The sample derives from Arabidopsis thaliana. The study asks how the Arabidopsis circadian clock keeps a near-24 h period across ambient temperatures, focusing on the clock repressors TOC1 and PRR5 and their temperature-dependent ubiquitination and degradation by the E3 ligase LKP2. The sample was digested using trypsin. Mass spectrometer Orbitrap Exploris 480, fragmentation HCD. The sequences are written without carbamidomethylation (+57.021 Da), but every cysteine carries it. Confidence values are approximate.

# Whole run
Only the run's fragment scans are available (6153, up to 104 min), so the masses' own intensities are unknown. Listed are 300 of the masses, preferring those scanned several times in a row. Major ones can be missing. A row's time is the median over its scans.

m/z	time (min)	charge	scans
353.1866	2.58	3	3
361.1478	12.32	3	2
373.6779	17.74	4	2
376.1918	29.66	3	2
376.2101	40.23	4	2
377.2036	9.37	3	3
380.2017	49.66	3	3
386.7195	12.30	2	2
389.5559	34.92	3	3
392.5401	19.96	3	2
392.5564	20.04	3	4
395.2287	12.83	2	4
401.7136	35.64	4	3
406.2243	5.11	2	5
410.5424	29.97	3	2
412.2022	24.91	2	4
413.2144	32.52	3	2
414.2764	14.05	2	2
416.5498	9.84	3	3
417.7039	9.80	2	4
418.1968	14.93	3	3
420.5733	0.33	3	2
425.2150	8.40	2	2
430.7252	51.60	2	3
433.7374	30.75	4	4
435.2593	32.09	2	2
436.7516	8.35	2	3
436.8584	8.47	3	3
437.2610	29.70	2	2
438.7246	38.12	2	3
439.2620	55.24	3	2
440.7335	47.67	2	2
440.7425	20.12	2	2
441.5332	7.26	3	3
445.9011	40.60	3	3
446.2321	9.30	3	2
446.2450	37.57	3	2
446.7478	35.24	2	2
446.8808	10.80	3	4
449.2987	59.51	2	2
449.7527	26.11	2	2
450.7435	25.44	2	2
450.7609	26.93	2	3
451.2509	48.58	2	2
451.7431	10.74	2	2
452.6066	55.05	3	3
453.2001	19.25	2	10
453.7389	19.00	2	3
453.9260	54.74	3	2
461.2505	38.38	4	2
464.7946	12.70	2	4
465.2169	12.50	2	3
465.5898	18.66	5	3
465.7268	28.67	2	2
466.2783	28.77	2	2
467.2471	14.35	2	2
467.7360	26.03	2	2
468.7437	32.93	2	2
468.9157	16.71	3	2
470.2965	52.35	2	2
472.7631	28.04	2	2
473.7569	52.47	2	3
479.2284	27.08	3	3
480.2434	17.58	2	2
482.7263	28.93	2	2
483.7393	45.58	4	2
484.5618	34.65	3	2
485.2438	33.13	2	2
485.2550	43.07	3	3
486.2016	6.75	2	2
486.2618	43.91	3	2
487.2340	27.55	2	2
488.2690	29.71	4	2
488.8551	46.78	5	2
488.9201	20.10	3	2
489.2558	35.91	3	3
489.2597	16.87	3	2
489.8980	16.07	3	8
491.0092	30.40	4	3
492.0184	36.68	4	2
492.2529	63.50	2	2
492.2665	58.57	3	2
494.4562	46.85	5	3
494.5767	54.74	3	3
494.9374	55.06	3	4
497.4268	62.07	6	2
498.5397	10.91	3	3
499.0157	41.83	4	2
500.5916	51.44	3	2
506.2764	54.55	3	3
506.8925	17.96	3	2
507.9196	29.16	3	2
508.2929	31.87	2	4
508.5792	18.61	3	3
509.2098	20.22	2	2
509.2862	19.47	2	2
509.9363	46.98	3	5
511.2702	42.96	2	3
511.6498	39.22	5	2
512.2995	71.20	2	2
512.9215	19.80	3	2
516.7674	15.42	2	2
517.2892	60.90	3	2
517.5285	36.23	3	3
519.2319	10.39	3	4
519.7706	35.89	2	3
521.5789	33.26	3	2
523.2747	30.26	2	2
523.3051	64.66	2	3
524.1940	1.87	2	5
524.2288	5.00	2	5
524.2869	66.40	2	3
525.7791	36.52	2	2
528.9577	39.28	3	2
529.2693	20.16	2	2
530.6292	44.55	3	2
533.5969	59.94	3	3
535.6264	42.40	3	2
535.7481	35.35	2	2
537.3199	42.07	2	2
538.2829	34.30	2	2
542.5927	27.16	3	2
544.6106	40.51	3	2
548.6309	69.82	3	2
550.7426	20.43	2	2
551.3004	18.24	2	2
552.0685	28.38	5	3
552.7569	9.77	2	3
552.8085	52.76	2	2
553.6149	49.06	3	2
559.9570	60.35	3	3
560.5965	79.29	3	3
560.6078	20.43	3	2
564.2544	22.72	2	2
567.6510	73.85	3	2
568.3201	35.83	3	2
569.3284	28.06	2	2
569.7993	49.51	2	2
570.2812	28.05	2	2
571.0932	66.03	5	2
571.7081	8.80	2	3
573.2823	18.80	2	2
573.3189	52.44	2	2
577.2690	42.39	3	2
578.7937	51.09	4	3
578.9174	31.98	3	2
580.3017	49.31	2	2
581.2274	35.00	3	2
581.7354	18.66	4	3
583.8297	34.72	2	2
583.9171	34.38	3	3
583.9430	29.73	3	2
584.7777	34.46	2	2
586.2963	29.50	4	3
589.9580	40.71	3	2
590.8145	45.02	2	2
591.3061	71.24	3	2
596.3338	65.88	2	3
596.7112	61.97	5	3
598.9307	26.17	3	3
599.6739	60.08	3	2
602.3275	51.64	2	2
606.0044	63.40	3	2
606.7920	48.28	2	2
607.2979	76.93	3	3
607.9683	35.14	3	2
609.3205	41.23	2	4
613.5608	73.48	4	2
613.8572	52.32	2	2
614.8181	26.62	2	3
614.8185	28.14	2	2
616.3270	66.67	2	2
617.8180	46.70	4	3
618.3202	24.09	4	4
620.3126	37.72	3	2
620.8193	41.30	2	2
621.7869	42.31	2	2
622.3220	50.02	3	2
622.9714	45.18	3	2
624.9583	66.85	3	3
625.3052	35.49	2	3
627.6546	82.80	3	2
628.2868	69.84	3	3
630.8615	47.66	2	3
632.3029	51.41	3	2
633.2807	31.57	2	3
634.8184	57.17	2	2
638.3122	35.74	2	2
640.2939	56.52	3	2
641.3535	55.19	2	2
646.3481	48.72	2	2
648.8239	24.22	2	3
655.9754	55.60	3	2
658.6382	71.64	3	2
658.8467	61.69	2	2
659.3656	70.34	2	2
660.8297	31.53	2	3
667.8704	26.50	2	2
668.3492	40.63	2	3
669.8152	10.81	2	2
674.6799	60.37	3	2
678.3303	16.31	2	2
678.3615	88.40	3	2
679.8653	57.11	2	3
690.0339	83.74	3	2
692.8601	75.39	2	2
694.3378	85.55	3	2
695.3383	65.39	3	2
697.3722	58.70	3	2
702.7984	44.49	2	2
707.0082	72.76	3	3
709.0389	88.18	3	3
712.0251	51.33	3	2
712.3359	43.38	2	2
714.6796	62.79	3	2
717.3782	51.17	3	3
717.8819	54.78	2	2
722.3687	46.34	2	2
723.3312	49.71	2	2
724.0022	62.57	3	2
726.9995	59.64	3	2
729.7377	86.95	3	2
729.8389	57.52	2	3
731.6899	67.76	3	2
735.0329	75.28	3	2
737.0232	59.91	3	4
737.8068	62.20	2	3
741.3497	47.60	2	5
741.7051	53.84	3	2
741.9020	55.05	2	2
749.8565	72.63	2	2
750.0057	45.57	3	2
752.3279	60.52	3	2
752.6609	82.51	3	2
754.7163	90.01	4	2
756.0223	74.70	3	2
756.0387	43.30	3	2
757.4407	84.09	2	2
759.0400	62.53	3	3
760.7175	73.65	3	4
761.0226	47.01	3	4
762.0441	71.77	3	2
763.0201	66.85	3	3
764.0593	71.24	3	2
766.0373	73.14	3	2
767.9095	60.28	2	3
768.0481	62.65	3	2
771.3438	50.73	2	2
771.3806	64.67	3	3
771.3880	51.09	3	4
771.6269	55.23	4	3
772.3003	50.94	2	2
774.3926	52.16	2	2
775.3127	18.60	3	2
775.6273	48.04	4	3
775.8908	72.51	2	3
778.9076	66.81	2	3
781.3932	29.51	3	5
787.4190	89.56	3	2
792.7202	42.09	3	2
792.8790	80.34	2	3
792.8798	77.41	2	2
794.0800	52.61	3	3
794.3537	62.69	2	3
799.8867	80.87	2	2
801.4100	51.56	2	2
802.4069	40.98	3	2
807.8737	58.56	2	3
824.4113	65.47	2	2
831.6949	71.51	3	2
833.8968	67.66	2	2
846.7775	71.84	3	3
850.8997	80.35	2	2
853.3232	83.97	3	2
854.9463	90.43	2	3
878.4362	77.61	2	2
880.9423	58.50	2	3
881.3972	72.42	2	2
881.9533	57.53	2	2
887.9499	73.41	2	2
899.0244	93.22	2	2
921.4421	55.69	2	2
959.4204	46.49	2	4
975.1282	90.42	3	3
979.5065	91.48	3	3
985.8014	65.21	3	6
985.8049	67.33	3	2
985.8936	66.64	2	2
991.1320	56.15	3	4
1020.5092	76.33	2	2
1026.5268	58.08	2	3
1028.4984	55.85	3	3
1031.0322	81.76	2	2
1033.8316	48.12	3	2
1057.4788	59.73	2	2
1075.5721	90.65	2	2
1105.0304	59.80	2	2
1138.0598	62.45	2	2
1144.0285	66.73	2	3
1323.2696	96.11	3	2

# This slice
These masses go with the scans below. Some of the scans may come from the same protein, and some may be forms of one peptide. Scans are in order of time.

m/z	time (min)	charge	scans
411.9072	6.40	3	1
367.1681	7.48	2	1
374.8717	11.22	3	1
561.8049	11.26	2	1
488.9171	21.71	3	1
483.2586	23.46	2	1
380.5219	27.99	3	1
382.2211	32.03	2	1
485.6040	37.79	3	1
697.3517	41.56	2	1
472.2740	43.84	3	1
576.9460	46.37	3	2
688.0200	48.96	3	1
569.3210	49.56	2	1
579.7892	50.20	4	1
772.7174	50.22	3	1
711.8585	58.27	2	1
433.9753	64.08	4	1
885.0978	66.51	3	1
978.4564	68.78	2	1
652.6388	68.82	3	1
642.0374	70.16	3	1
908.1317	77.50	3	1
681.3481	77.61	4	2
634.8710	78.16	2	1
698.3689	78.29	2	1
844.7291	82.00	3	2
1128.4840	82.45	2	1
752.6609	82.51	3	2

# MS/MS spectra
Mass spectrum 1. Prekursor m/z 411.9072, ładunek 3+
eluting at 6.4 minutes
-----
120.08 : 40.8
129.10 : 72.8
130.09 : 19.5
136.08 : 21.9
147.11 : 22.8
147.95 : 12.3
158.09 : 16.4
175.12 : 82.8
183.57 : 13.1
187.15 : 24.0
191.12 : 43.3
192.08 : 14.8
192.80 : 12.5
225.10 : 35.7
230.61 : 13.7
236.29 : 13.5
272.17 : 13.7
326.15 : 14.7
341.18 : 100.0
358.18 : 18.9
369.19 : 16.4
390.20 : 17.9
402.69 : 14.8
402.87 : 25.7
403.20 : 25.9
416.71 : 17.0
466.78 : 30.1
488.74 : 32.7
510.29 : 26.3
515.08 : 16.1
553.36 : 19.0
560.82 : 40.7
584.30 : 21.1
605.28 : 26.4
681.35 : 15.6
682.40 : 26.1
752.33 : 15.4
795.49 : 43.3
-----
Interpretation: LTSHLELHRK (prob. 99%)
Fragment ions: y1-H2O = 129.10; y1-NH3 = 130.09; y1 = 147.11; a2 = 187.15; TSH internal = 326.15; b6(2+) = 341.18; y7(2+) = 466.78; y8(2+) = 510.29; y4 = 553.36; y9(2+) = 560.82; b6 = 681.35; y5 = 682.40; y6 = 795.49

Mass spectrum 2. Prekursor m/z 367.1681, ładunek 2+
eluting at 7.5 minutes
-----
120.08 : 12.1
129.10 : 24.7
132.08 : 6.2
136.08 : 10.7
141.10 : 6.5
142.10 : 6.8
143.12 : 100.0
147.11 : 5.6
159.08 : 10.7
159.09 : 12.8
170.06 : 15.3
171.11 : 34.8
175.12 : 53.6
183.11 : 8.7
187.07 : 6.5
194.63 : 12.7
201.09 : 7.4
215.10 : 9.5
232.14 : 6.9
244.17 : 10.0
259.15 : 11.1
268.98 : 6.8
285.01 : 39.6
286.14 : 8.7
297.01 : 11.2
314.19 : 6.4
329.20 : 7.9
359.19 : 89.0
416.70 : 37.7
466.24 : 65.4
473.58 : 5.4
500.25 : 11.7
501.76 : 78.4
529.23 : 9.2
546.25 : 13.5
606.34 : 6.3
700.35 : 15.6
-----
Interpretation: unidentified

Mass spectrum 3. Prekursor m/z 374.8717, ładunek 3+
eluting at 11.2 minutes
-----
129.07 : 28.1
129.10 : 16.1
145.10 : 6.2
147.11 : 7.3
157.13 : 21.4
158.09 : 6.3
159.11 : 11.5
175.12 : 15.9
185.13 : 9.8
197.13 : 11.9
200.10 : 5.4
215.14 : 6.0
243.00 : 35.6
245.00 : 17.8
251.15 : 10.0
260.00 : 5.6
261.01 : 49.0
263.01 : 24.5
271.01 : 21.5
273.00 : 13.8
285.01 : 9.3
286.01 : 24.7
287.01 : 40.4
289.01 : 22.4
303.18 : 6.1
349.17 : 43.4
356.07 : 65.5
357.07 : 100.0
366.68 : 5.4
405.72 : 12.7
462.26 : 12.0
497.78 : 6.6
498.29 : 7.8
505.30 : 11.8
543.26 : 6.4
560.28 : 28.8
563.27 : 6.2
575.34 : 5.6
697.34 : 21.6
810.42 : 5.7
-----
Interpretation: GAALLHQEGAR (prob. 99%)
Fragment ions: b2 = 129.07; y1-NH3 = 158.09; y1 = 175.12; b3 = 200.10; y3 = 303.18; y6(2+) = 349.17; y7(2+) = 405.72; y8(2+) = 462.26; y9(2+) = 497.78; y9(2+) iso1 = 498.29; y5-NH3 = 543.26; y5 = 560.28; y6 = 697.34; y7 = 810.42

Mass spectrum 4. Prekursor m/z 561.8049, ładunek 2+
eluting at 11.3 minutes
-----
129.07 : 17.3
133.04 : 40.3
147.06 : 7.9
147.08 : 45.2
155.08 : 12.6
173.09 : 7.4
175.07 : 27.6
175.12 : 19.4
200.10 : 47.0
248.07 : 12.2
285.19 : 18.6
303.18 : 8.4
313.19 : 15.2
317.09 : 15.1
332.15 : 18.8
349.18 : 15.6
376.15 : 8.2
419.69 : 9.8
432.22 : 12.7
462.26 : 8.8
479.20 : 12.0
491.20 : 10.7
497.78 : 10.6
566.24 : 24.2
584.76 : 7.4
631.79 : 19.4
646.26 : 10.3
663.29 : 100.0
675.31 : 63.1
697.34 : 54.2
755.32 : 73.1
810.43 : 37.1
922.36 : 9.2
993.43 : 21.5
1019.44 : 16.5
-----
The same neutral mass as scan 3, at another charge and at about the same time. The peaks in common include that scan's b3, y1, y3, y6, y6(2+), y7, y8(2+) and y9(2+).
Interpretation: GAALLHQEGAR (prob. 99%)
Fragment ions: b2 = 129.07; y1 = 175.12; b3 = 200.10; a4 = 285.19; y3 = 303.18; b4 = 313.19; y6(2+) = 349.18; y4 = 432.22; y8(2+) = 462.26; y9(2+) = 497.78; y6 = 697.34; y7 = 810.43

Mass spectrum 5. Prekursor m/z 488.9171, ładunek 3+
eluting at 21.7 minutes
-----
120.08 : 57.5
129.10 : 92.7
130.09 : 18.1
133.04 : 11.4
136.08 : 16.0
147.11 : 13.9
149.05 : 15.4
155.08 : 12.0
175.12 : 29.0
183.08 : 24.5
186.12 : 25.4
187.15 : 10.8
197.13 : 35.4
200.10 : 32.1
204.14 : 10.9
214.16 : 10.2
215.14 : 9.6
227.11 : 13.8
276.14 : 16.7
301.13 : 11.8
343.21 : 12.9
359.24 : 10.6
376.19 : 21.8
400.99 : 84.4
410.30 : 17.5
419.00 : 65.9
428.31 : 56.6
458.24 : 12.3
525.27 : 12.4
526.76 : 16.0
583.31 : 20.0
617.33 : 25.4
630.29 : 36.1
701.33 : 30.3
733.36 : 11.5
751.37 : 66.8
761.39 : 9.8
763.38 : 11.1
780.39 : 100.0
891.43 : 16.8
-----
Interpretation: QLEASGKPESFSGK (prob. 90%)
Fragment ions: imm(F) = 120.08; y1-H2O = 129.10; y1-NH3 = 130.09; y1 = 147.11; y2-H2O = 186.12; y2 = 204.14; a2 = 214.16; y7(2+) = 376.19; y5 = 525.27; y7-H2O = 733.36; y7 = 751.37

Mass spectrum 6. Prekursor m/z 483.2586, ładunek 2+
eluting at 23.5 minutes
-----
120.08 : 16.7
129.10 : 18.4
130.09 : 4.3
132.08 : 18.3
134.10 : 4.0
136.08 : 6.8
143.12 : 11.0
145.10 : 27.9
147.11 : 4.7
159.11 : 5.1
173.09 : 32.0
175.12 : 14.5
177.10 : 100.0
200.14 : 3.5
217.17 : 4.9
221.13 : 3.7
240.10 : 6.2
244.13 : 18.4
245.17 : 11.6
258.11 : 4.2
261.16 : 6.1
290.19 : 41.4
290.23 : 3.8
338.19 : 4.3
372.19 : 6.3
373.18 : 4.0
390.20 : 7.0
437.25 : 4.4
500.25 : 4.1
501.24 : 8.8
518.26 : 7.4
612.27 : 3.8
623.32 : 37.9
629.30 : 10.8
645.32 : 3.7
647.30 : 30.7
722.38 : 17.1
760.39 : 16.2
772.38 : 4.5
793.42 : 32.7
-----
Interpretation: TAAVGEVYR (prob. 99%)
Fragment ions: imm(Y) = 136.08; a2 = 145.10; b2 = 173.09; y1 = 175.12; b3 = 244.13; y2 = 338.19; y3 = 437.25; y5 = 623.32; y6 = 722.38; y7 = 793.42

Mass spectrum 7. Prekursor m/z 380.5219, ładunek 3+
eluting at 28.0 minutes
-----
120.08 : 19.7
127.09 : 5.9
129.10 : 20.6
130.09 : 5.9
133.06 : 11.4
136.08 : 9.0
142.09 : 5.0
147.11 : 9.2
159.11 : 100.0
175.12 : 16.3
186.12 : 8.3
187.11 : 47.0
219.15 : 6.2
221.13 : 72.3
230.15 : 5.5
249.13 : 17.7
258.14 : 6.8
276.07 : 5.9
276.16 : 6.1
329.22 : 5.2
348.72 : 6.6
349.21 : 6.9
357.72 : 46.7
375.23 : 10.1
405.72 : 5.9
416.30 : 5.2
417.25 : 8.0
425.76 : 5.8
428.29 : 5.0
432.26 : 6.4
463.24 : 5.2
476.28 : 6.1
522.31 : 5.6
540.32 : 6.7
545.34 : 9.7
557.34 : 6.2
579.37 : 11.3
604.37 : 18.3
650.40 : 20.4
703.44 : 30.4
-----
Interpretation: DVDCAYLRK (prob. 99%)
Fragment ions: y1-H2O = 129.10; y1-NH3 = 130.09; imm(Y) = 136.08; y1 = 147.11; a2 = 187.11; y6(2+) = 405.72; y3 = 416.30; y7(2+) = 463.24; y4 = 579.37; y5 = 650.40

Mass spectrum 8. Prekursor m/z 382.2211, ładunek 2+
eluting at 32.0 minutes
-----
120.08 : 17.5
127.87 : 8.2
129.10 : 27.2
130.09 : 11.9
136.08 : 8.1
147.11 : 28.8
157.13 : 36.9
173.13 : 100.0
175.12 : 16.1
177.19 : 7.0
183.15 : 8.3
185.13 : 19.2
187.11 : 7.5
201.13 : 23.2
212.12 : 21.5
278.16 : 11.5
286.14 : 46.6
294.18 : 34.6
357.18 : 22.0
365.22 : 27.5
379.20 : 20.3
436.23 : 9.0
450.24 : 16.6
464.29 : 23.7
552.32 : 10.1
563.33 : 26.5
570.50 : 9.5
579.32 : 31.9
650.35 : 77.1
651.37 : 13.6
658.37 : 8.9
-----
Interpretation: IADVAFK (prob. 99%)
Fragment ions: imm(F) = 120.08; y1-H2O = 129.10; y1-NH3 = 130.09; y1 = 147.11; a2 = 157.13; b2 = 185.13; ADV internal = 286.14; y2 = 294.18; ADVA internal = 357.18; y3 = 365.22; y4 = 464.29; y5 = 579.32; y6 = 650.35

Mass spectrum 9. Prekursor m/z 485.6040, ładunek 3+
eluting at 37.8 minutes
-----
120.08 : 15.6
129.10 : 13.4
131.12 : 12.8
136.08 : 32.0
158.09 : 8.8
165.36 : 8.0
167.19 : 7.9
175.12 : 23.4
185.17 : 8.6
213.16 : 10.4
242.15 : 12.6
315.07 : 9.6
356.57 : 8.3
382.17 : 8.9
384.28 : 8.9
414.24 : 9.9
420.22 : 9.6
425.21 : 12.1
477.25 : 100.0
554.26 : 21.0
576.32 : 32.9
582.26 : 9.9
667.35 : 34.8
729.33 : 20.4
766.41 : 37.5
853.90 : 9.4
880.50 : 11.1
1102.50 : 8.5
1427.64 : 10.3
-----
Interpretation: STVHEIVLVGGSTR (prob. 99%)
Fragment ions: y1-NH3 = 158.09; y1 = 175.12; IV-CO internal = 185.17; IV internal = 213.16; y4 = 420.22; b4 = 425.21; y5 = 477.25; b5 = 554.26; y6 = 576.32; b6 = 667.35; b7 = 766.41

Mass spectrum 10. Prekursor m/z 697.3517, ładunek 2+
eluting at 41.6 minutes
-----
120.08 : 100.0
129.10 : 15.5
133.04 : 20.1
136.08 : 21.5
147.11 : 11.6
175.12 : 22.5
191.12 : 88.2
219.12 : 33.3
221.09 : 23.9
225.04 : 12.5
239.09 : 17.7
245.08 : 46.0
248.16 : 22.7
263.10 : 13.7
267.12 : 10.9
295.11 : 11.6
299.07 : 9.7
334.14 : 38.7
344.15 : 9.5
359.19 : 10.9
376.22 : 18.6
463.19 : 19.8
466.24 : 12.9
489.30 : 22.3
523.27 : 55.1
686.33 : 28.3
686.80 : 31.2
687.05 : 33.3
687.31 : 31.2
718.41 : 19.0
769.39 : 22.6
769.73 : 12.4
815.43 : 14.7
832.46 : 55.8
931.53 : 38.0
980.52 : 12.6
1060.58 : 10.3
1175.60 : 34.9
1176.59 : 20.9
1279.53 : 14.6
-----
Interpretation: AFDEVNTQLQTK (prob. 99%)
Fragment ions: imm(F) = 120.08; y1-H2O = 129.10; y1 = 147.11; a2 = 191.12; b2 = 219.12; DE internal = 245.08; y2 = 248.16; FD internal = 263.10; b3 = 334.14; DEV internal = 344.15; y3-NH3 = 359.19; y3 = 376.22; b4 = 463.19; y4 = 489.30; y6 = 718.41; y7-NH3 = 815.43; y7 = 832.46; y8 = 931.53; y9 = 1060.58; y10 = 1175.60

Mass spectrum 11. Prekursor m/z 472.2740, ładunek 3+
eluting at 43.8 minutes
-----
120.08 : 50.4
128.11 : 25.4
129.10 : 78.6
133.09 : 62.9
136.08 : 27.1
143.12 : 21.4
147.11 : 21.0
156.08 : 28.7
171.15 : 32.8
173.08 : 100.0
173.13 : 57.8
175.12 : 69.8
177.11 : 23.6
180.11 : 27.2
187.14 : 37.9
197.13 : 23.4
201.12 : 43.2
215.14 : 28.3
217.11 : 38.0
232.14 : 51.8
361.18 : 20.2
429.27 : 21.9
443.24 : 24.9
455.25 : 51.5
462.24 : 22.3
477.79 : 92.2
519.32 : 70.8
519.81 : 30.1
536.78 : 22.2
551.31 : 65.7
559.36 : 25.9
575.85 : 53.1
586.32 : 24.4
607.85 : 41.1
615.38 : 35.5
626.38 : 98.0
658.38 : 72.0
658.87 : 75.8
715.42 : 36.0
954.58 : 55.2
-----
Interpretation: VTIM(ox)PKEIQLAR (prob. 99%)
Fragment ions: a2 = 173.13; y1 = 175.12; b2 = 201.12; y7(2+) = 429.27; y8(2+) = 477.79; y9(2+) = 551.31; y10-CH4SO(2+) = 575.85; y10(2+) = 607.85; y11-CH4SO(2+) = 626.38; y11(2+) = 658.38; y8 = 954.58

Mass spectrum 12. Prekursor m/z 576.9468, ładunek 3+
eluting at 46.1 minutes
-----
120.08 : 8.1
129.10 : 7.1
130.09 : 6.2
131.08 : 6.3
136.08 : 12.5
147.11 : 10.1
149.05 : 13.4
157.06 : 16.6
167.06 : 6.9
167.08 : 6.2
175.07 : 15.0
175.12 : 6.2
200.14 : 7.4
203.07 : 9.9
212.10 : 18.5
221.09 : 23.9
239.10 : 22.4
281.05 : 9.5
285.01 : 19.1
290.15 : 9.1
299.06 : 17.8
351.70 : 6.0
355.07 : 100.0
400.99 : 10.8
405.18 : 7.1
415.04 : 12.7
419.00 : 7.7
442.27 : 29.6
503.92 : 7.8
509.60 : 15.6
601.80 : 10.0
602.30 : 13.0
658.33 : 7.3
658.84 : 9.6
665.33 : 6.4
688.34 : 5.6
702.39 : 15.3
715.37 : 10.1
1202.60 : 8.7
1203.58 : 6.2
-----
Interpretation: SDPNLSFEHPYPPTK (prob. 99%)
Fragment ions: imm(F) = 120.08; y1-H2O = 129.10; y1-NH3 = 130.09; imm(Y) = 136.08; y1 = 147.11; a2 = 175.07; b2 = 203.07; y6(2+) = 351.70; y4 = 442.27; y13(3+) = 509.60; y10(2+) = 601.80; y10(2+) iso1 = 602.30; y11(2+) = 658.33; PNLSFE internal = 688.34; y6 = 702.39; y12(2+) = 715.37; y10 = 1202.60

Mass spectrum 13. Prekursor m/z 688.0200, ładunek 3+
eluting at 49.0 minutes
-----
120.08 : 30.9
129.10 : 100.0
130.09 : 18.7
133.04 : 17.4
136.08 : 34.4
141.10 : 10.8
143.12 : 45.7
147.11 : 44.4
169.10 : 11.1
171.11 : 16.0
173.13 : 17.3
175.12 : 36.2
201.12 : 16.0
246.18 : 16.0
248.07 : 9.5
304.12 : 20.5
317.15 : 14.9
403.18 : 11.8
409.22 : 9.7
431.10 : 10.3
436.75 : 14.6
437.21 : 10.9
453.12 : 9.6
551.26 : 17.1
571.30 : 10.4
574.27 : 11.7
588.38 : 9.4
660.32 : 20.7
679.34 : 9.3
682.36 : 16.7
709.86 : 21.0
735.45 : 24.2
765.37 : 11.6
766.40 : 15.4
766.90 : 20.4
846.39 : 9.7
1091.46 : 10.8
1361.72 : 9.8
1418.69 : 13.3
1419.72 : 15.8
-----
Interpretation: KTSDVIGSDEGTHFTLQVK (prob. 90%)
Fragment ions: imm(F) = 120.08; y1-H2O = 129.10; y1-NH3 = 130.09; y1 = 147.11; y2 = 246.18; TSD internal = 304.12; y7(2+) = 436.75; y10-H2O(2+) = 571.30; y5 = 588.38; parent-NH3(3+) = 682.36; y13(2+) = 709.86; y6 = 735.45; y14(2+) = 766.40; y14(2+) iso1 = 766.90; y13 = 1418.69

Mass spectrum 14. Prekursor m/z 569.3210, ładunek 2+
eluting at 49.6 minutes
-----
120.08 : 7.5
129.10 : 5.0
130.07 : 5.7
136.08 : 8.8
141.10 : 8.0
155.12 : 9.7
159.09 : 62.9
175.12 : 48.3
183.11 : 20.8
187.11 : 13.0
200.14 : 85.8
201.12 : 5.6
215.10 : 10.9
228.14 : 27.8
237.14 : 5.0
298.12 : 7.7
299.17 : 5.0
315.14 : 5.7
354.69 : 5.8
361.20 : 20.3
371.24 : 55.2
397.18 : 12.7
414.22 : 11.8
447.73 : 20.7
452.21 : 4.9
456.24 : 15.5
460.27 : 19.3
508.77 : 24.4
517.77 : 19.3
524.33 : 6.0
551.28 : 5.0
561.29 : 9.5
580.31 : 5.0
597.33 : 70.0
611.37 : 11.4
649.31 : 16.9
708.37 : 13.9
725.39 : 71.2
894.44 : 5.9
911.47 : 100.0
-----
Interpretation: ILWQHVWR (prob. 99%)
Fragment ions: imm(W) = 159.09; y1 = 175.12; HV internal = 237.14; y4(2+) = 299.17; WQ internal = 315.14; y5-NH3(2+) = 354.69; y2 = 361.20; y6-NH3(2+) = 447.73; WQH internal = 452.21; y6(2+) = 456.24; y3 = 460.27; WQHV internal = 551.28; y4-NH3 = 580.31; y4 = 597.33; y5-NH3 = 708.37; y5 = 725.39; y6-NH3 = 894.44; y6 = 911.47

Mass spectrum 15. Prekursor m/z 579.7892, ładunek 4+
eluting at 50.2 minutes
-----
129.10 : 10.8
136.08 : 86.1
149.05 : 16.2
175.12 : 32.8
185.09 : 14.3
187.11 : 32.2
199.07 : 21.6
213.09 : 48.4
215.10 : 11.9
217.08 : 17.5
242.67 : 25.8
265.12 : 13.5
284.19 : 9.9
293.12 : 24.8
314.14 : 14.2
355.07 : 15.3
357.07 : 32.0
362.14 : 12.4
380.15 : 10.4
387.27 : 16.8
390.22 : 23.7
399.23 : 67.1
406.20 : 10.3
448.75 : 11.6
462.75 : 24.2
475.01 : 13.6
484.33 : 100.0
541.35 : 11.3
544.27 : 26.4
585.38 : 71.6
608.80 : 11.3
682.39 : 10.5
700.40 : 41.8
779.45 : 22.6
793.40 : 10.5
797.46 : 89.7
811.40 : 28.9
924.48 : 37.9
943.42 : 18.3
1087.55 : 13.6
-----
Interpretation: DKEHSTIIYESSEPDTPLVR (prob. 99%)
Fragment ions: imm(Y) = 136.08; y1 = 175.12; PD-CO internal = 185.09; ES-H2O internal = 199.07; PD internal = 213.09; ES internal = 217.08; y4(2+) = 242.67; YE-CO internal = 265.12; y5-H2O(2+) = 284.19; YE internal = 293.12; SEP internal = 314.14; YES-H2O internal = 362.14; YES internal = 380.15; y3 = 387.27; y7-H2O(2+) = 390.22; y7(2+) = 399.23; b7(2+) = 406.20; b8(2+) = 462.75; y4 = 484.33; b9(2+) = 544.27; y5 = 585.38; b10(2+) = 608.80; y6-H2O = 682.39; y6 = 700.40; b7-H2O = 793.40; y7 = 797.46; b7 = 811.40; b8 = 924.48; b9 = 1087.55

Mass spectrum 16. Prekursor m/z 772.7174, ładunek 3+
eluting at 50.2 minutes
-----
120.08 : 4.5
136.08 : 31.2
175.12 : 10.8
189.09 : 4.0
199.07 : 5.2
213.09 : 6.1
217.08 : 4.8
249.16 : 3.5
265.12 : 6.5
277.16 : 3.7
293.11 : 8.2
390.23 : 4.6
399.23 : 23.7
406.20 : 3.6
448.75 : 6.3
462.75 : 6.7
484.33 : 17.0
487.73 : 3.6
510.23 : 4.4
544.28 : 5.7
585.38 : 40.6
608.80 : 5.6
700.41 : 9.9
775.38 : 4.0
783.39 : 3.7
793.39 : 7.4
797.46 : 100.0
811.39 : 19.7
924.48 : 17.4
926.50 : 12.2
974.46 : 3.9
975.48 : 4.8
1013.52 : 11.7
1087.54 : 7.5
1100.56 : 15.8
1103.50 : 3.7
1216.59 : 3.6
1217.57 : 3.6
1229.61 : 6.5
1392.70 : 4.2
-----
The same neutral mass as scan 15, in a different charge state and at about the same time. Shared peaks include that scan's b9(2+), b10(2+), y1, y4, y5, y6, y7 and y7(2+).
Interpretation: DKEHSTIIYESSEPDTPLVR (prob. 99%)
Fragment ions: imm(Y) = 136.08; y1 = 175.12; ST internal = 189.09; ES-H2O internal = 199.07; PD internal = 213.09; ES internal = 217.08; IY-CO internal = 249.16; YE-CO internal = 265.12; IY internal = 277.16; YE internal = 293.11; y7-H2O(2+) = 390.23; y7(2+) = 399.23; b7(2+) = 406.20; b8(2+) = 462.75; y4 = 484.33; b4 = 510.23; b9(2+) = 544.28; y5 = 585.38; b10(2+) = 608.80; y6 = 700.41; b7-H2O = 793.39; y7 = 797.46; b7 = 811.39; b8 = 924.48; y8 = 926.50; y9 = 1013.52; b9 = 1087.54; y10 = 1100.56; b10 = 1216.59; y11 = 1229.61

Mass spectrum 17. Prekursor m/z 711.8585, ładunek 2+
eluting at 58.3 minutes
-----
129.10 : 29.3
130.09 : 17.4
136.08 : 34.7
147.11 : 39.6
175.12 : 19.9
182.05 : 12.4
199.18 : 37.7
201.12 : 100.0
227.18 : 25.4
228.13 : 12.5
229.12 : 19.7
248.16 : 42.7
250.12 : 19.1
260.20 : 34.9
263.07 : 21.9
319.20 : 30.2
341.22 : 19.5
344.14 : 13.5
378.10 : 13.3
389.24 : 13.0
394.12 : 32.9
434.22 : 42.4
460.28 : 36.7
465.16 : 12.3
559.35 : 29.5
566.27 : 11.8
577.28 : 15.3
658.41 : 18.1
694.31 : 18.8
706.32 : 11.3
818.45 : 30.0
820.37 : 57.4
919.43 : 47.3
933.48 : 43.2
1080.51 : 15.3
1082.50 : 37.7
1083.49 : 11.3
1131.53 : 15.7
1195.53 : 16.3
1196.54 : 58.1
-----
Interpretation: ILNYVNELCER (prob. 99%)
Fragment ions: imm(Y) = 136.08; y1 = 175.12; a2 = 199.18; b2 = 227.18; b3 = 341.22; y4 = 577.28; y5 = 706.32; y6 = 820.37; y7 = 919.43; y8 = 1082.50; y9 = 1196.54

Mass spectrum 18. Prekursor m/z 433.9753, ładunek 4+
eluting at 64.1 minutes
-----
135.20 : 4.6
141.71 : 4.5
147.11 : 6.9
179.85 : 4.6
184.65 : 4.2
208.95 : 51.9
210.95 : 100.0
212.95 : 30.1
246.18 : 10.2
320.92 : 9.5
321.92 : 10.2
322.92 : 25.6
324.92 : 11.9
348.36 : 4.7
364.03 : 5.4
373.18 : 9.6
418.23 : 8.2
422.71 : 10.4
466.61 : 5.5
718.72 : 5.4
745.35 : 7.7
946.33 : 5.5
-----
Interpretation: HGHNVAEVMNLIGDVK (prob. 90%)
Fragment ions: y1 = 147.11; y2 = 246.18; b7(2+) = 373.18; y4 = 418.23; b8(2+) = 422.71; b7 = 745.35

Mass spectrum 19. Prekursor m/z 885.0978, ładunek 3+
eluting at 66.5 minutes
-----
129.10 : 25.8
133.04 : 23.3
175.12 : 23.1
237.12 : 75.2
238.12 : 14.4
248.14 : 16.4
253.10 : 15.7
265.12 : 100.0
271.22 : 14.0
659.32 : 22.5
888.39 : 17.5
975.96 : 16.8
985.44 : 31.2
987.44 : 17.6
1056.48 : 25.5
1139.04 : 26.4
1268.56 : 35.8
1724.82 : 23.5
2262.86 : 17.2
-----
Interpretation: TYLPLDVKPTEQPDAPNDTGYYR (prob. 90%)
Fragment ions: y1 = 175.12; a2 = 237.12; b2 = 265.12; y5 = 659.32; y7 = 888.39; y17(2+) = 975.96; y8 = 985.44; y9 = 1056.48; y11 = 1268.56

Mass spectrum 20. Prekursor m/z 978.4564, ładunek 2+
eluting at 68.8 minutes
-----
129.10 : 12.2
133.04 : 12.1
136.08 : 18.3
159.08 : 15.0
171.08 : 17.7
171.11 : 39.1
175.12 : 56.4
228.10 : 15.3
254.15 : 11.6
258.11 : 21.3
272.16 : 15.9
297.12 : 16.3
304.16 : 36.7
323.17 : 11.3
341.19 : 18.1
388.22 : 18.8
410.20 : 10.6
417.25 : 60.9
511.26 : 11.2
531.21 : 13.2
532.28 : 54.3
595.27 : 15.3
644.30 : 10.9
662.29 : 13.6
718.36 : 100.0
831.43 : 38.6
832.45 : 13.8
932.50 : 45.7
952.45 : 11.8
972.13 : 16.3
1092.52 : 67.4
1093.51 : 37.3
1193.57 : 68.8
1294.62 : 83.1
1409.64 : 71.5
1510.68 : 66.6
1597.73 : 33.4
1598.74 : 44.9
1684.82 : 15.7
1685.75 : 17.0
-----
Interpretation: IGTSSTDTTCTIWDIER (prob. 99%)
Fragment ions: imm(C(cam)) = 133.04; GT internal = 159.08; b2 = 171.11; y1 = 175.12; b3-H2O = 254.15; b3 = 272.16; y2 = 304.16; b4-H2O = 341.19; y3 = 417.25; y4 = 532.28; b7-H2O = 644.30; y5 = 718.36; y6 = 831.43; y7 = 932.50; y8 = 1092.52; y9 = 1193.57; y10 = 1294.62; y11 = 1409.64; y13 = 1597.73; y13 iso1 = 1598.74

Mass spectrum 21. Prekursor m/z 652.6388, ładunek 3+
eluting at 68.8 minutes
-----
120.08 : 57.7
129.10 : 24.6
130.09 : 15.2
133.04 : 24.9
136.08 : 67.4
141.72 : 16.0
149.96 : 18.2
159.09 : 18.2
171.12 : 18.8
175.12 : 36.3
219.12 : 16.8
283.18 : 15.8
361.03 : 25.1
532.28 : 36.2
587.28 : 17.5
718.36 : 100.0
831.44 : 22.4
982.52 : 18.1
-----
The same neutral mass as scan 20, in a different charge state and at about the same time. The peaks in common include that scan's b2, y1, y4, y5 and y6.
Interpretation: IGTSSTDTTCTIWDIER (prob. 90%)
Fragment ions: imm(C(cam)) = 133.04; imm(W) = 159.09; b2 = 171.12; y1 = 175.12; y4 = 532.28; y5 = 718.36; y6 = 831.44

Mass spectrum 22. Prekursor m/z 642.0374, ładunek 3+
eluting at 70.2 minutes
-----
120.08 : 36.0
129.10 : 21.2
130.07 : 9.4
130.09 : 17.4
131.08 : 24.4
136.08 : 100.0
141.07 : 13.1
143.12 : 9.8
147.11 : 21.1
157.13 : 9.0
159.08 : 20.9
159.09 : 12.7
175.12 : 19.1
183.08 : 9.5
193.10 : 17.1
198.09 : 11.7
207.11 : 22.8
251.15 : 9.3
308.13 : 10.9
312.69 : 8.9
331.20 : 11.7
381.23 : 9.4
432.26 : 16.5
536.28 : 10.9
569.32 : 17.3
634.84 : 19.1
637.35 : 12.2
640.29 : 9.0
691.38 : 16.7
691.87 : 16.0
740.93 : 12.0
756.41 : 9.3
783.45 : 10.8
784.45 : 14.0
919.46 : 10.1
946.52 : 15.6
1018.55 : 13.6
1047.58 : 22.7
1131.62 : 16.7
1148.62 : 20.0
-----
Interpretation: VALRNDSYVLHLVLPSK (prob. 99%)
Fragment ions: y1-H2O = 129.10; y1-NH3 = 130.09; imm(Y) = 136.08; a2 = 143.12; y1 = 147.11; y3 = 331.20; b11(2+) = 634.84; b12(2+) = 691.38; b13(2+) = 740.93; b7 = 756.41; b8 = 919.46; b9 = 1018.55; b10 = 1131.62

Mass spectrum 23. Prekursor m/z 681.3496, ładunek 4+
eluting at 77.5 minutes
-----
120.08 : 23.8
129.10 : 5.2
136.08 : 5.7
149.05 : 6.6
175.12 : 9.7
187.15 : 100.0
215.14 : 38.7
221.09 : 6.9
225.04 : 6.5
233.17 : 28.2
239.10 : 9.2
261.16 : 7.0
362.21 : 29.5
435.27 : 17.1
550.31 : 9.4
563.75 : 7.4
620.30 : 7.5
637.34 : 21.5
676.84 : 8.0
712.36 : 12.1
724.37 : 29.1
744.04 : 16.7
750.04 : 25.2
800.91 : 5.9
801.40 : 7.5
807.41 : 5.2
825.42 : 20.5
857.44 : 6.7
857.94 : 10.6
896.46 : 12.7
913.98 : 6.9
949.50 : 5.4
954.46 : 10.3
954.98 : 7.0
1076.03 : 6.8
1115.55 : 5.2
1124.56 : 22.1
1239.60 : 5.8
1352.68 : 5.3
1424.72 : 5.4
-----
Interpretation: TIFIPDKECQRPDLLATSSDFLR (prob. 99%)
Fragment ions: imm(F) = 120.08; y1 = 175.12; a2 = 187.15; b2 = 215.14; IF-CO internal = 233.17; IF internal = 261.16; b3 = 362.21; y3 = 435.27; y4 = 550.31; y5 = 637.34; y6 = 724.37; y19(3+) = 750.04; b13(2+) = 800.91; y7-H2O = 807.41; y7 = 825.42; b14(2+) = 857.44; b14(2+) iso1 = 857.94; y8 = 896.46; b15(2+) = 913.98; b16(2+) = 949.50; y16(2+) = 954.46; y18(2+) = 1076.03; y19-H2O(2+) = 1115.55; y19(2+) = 1124.56

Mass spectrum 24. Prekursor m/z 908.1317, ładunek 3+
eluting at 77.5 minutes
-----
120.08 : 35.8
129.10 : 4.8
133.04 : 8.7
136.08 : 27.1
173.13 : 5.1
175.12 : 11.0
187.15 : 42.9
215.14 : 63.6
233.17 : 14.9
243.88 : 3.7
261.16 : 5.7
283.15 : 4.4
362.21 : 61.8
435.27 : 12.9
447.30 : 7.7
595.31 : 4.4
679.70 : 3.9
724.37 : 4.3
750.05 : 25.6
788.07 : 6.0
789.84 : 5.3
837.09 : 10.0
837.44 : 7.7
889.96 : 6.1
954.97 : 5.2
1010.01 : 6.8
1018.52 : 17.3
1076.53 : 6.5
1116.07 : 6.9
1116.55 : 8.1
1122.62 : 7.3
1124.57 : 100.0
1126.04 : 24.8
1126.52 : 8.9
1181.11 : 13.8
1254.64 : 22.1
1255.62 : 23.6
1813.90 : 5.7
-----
The same neutral mass as scan 23, at another charge and at about the same time. The peaks in common include scan 23's b2, b3, y1, y3, y6 and y19(2+).
Interpretation: TIFIPDKECQRPDLLATSSDFLR (prob. 90%)
Fragment ions: imm(F) = 120.08; imm(C(cam)) = 133.04; y1 = 175.12; a2 = 187.15; b2 = 215.14; IF-CO internal = 233.17; IF internal = 261.16; b3 = 362.21; y3 = 435.27; y6 = 724.37; y15(2+) = 889.96; y17-NH3(2+) = 1010.01; y17(2+) = 1018.52; y19-NH3(2+) = 1116.07; y10 = 1122.62; y19(2+) = 1124.57; y20(2+) = 1181.11; y21(2+) = 1254.64

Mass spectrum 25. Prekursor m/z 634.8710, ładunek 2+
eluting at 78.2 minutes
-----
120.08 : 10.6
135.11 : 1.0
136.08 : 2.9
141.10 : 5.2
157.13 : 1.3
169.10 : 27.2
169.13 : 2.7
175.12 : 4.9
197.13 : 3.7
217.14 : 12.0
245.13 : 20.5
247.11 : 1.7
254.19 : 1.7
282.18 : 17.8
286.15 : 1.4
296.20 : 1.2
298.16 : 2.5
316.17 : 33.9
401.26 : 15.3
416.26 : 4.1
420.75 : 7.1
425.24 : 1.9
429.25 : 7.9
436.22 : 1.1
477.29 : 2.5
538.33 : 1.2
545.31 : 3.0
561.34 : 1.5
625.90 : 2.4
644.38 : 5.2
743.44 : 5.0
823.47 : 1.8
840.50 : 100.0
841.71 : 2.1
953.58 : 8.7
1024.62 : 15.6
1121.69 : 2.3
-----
Interpretation: FPALPVVELQR (prob. 99%)
Fragment ions: imm(F) = 120.08; PA-CO internal = 141.10; PA internal = 169.10; PV-CO internal = 169.13; y1 = 175.12; PV internal = 197.13; a2 = 217.14; b2 = 245.13; PAL internal = 282.18; y2-NH3 = 286.15; PVV internal = 296.20; b3-H2O = 298.16; b3 = 316.17; a4 = 401.26; y3 = 416.26; y7(2+) = 420.75; PVVE internal = 425.24; b4 = 429.25; y8(2+) = 477.29; PVVEL internal = 538.33; y4 = 545.31; y10(2+) = 561.34; y5 = 644.38; y6 = 743.44; y7-NH3 = 823.47; y7 = 840.50; y8 = 953.58; y9 = 1024.62; y10 = 1121.69

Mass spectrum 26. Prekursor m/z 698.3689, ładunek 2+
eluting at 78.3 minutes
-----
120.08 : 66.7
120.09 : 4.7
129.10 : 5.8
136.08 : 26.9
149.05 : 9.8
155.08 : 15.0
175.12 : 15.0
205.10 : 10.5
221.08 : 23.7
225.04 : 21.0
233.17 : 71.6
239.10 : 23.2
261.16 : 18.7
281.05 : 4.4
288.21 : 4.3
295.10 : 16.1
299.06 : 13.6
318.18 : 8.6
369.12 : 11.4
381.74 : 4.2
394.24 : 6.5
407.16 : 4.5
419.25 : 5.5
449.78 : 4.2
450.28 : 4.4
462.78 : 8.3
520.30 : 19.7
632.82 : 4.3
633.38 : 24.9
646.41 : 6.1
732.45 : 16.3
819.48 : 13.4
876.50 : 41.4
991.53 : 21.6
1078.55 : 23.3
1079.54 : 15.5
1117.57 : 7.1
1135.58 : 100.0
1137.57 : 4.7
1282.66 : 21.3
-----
Interpretation: IFGSDGSVITMLR (prob. 99%)
Fragment ions: imm(F) = 120.08; y1 = 175.12; FG internal = 205.10; a2 = 233.17; b2 = 261.16; y2 = 288.21; b3 = 318.18; FGSD internal = 407.16; y3 = 419.25; y4 = 520.30; y12-H2O(2+) = 632.82; y5 = 633.38; y6 = 732.45; y7 = 819.48; y8 = 876.50; y9 = 991.53; y10 = 1078.55; y11-H2O = 1117.57; y11 = 1135.58; y12 = 1282.66

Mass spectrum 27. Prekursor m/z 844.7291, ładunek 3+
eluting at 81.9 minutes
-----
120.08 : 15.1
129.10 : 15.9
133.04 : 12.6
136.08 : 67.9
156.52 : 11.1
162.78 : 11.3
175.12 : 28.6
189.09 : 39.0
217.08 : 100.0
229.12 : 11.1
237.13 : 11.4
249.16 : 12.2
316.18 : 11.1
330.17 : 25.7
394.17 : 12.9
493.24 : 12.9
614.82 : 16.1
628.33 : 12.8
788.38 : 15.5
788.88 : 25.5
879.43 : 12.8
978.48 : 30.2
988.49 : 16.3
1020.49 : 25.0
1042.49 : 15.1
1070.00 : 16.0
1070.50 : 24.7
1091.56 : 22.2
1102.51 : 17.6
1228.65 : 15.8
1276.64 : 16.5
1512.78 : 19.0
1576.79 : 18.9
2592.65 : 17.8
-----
Interpretation: SEIYTYEAPWHIYAM(ox)NWSVR (prob. 90%)
Fragment ions: imm(Y) = 136.08; y1 = 175.12; a2 = 189.09; b2 = 217.08; b3 = 330.17; TYE internal = 394.17; b4 = 493.24; y12(2+) = 788.38; y12(2+) iso1 = 788.88; y7 = 879.43; y8-CH4SO = 978.48; y16-CH4SO(2+) = 988.49; y16(2+) = 1020.49; y8 = 1042.49

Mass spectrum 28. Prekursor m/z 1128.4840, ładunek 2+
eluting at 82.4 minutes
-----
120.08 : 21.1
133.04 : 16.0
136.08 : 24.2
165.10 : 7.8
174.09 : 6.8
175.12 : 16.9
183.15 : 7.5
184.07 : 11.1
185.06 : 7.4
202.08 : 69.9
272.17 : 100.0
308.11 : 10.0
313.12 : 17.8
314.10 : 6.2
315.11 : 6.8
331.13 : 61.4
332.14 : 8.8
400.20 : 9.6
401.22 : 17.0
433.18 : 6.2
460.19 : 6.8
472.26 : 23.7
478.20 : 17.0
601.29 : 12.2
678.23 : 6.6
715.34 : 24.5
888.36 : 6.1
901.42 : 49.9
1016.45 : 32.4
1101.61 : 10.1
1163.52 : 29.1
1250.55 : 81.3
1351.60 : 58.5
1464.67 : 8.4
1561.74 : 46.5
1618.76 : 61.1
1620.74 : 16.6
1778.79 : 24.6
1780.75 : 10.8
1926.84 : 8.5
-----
Interpretation: NSEFCGPLTSFDWNEAEPR (prob. 99%)
Fragment ions: imm(F) = 120.08; imm(C(cam)) = 133.04; a2 = 174.09; y1 = 175.12; b2-H2O = 184.07; b2-NH3 = 185.06; b2 = 202.08; y2 = 272.17; FC internal = 308.11; b3-H2O = 313.12; b3-NH3 = 314.10; CGP internal = 315.11; b3 = 331.13; y3 = 401.22; b4-H2O = 460.19; y4 = 472.26; b4 = 478.20; y5 = 601.29; b6-NH3 = 678.23; y6 = 715.34; b8-NH3 = 888.36; y7 = 901.42; y8 = 1016.45; y9 = 1163.52; y10 = 1250.55; y11 = 1351.60; y12 = 1464.67; y13 = 1561.74; y14 = 1618.76; y15 = 1778.79

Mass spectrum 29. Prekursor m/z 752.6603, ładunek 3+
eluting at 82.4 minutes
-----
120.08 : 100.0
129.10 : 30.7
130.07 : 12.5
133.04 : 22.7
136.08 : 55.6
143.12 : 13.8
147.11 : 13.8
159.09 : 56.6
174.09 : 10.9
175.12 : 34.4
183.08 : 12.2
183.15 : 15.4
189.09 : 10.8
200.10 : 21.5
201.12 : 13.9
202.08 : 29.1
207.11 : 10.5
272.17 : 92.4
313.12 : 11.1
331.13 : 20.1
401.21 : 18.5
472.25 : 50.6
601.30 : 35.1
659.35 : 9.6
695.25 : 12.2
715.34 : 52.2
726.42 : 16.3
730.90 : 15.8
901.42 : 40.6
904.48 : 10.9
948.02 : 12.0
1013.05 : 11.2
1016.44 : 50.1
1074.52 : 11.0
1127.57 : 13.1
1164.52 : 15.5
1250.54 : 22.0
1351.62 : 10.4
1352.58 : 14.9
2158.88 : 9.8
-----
Same neutral mass as scan 28, at another charge and at about the same time. Shared peaks include scan 28's y3, y4, y5, y6, y7, y8, y10 and y11.
Interpretation: NSEFCGPLTSFDWNEAEPR (prob. 99%)
Fragment ions: imm(F) = 120.08; imm(C(cam)) = 133.04; imm(W) = 159.09; a2 = 174.09; y1 = 175.12; TS internal = 189.09; b2 = 202.08; y2 = 272.17; b3-H2O = 313.12; b3 = 331.13; y3 = 401.21; y4 = 472.25; y5 = 601.30; b6 = 695.25; y6 = 715.34; y7 = 901.42; y8 = 1016.44; y10 = 1250.54; y11 = 1351.62

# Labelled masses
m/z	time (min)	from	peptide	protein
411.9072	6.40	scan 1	LTSHLELHRK	rps15
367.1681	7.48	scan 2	not assigned	-
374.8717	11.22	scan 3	GAALLHQEGAR	PRS5 (or a close relative)
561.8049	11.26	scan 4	GAALLHQEGAR	PRS5 (or a close relative)
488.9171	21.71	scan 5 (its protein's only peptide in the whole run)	QLEASGKPESFSGK	PSBO2 (rests on one peptide)
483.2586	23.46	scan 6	TAAVGEVYR	VDAC2
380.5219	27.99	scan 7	DVDCAYLRK	-
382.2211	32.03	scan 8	IADVAFK	At3g52300
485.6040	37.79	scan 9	STVHEIVLVGGSTR	HSP70-2
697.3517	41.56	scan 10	AFDEVNTQLQTK	At3g52300
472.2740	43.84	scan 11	VTIM(ox)PKEIQLAR	At5g65350
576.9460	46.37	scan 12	SDPNLSFEHPYPPTK	LWD1
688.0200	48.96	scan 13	KTSDVIGSDEGTHFTLQVK	PBP1
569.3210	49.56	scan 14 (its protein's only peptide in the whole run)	ILWQHVWR	APRR7 (rests on one peptide)
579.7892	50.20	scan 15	DKEHSTIIYESSEPDTPLVR	LWD1
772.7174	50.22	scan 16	DKEHSTIIYESSEPDTPLVR	LWD1
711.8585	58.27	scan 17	ILNYVNELCER	APA1
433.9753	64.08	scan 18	HGHNVAEVMNLIGDVK	PRS5 (or a close relative)
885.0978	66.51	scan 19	TYLPLDVKPTEQPDAPNDTGYYR	OST1B
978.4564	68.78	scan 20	IGTSSTDTTCTIWDIER	LWD1
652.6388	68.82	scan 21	IGTSSTDTTCTIWDIER	LWD1
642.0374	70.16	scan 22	VALRNDSYVLHLVLPSK	RPT6A (or a close relative)
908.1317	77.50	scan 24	TIFIPDKECQRPDLLATSSDFLR	LWD1
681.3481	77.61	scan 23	TIFIPDKECQRPDLLATSSDFLR	LWD1
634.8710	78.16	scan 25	FPALPVVELQR	LWD1 (or a close relative)
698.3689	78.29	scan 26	IFGSDGSVITMLR	PBP1 (or a close relative)
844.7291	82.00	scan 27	SEIYTYEAPWHIYAM(ox)NWSVR	LWD1
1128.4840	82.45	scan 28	NSEFCGPLTSFDWNEAEPR	LWD1
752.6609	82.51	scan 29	NSEFCGPLTSFDWNEAEPR	LWD1

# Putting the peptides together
- Scans 3, 4 and 18: 2 peptides of Ribose-phosphate pyrophosphokinase 5, chloroplastic (PRS5, O64888). These scans cover residues 272-287 and 307-317 of its 394 residues. Each could also come from a close relative.
- Scans 8 and 10: 2 peptides of ATP synthase subunit d, mitochondrial (At3g52300, Q9FT52). These scans cover residues 8-14 and 43-54 of its 168 residues.
- Scans 12, 15, 16, 20, 21, 23, 24, 25, 27, 28 and 29: 7 peptides of WD repeat-containing protein LWD1 (LWD1, Q9LPV9). These scans cover residues 19-38, 72-109, 131-149, 151-167, 208-227 and 255-265 of its 346 residues. 1 of the peptides could also come from a close relative.
- Scans 13 and 26: 2 peptides of PYK10-binding protein 1 (PBP1, O04314). These scans cover residues 100-118 and 235-247 of its 298 residues. 1 of the peptides could also come from a close relative.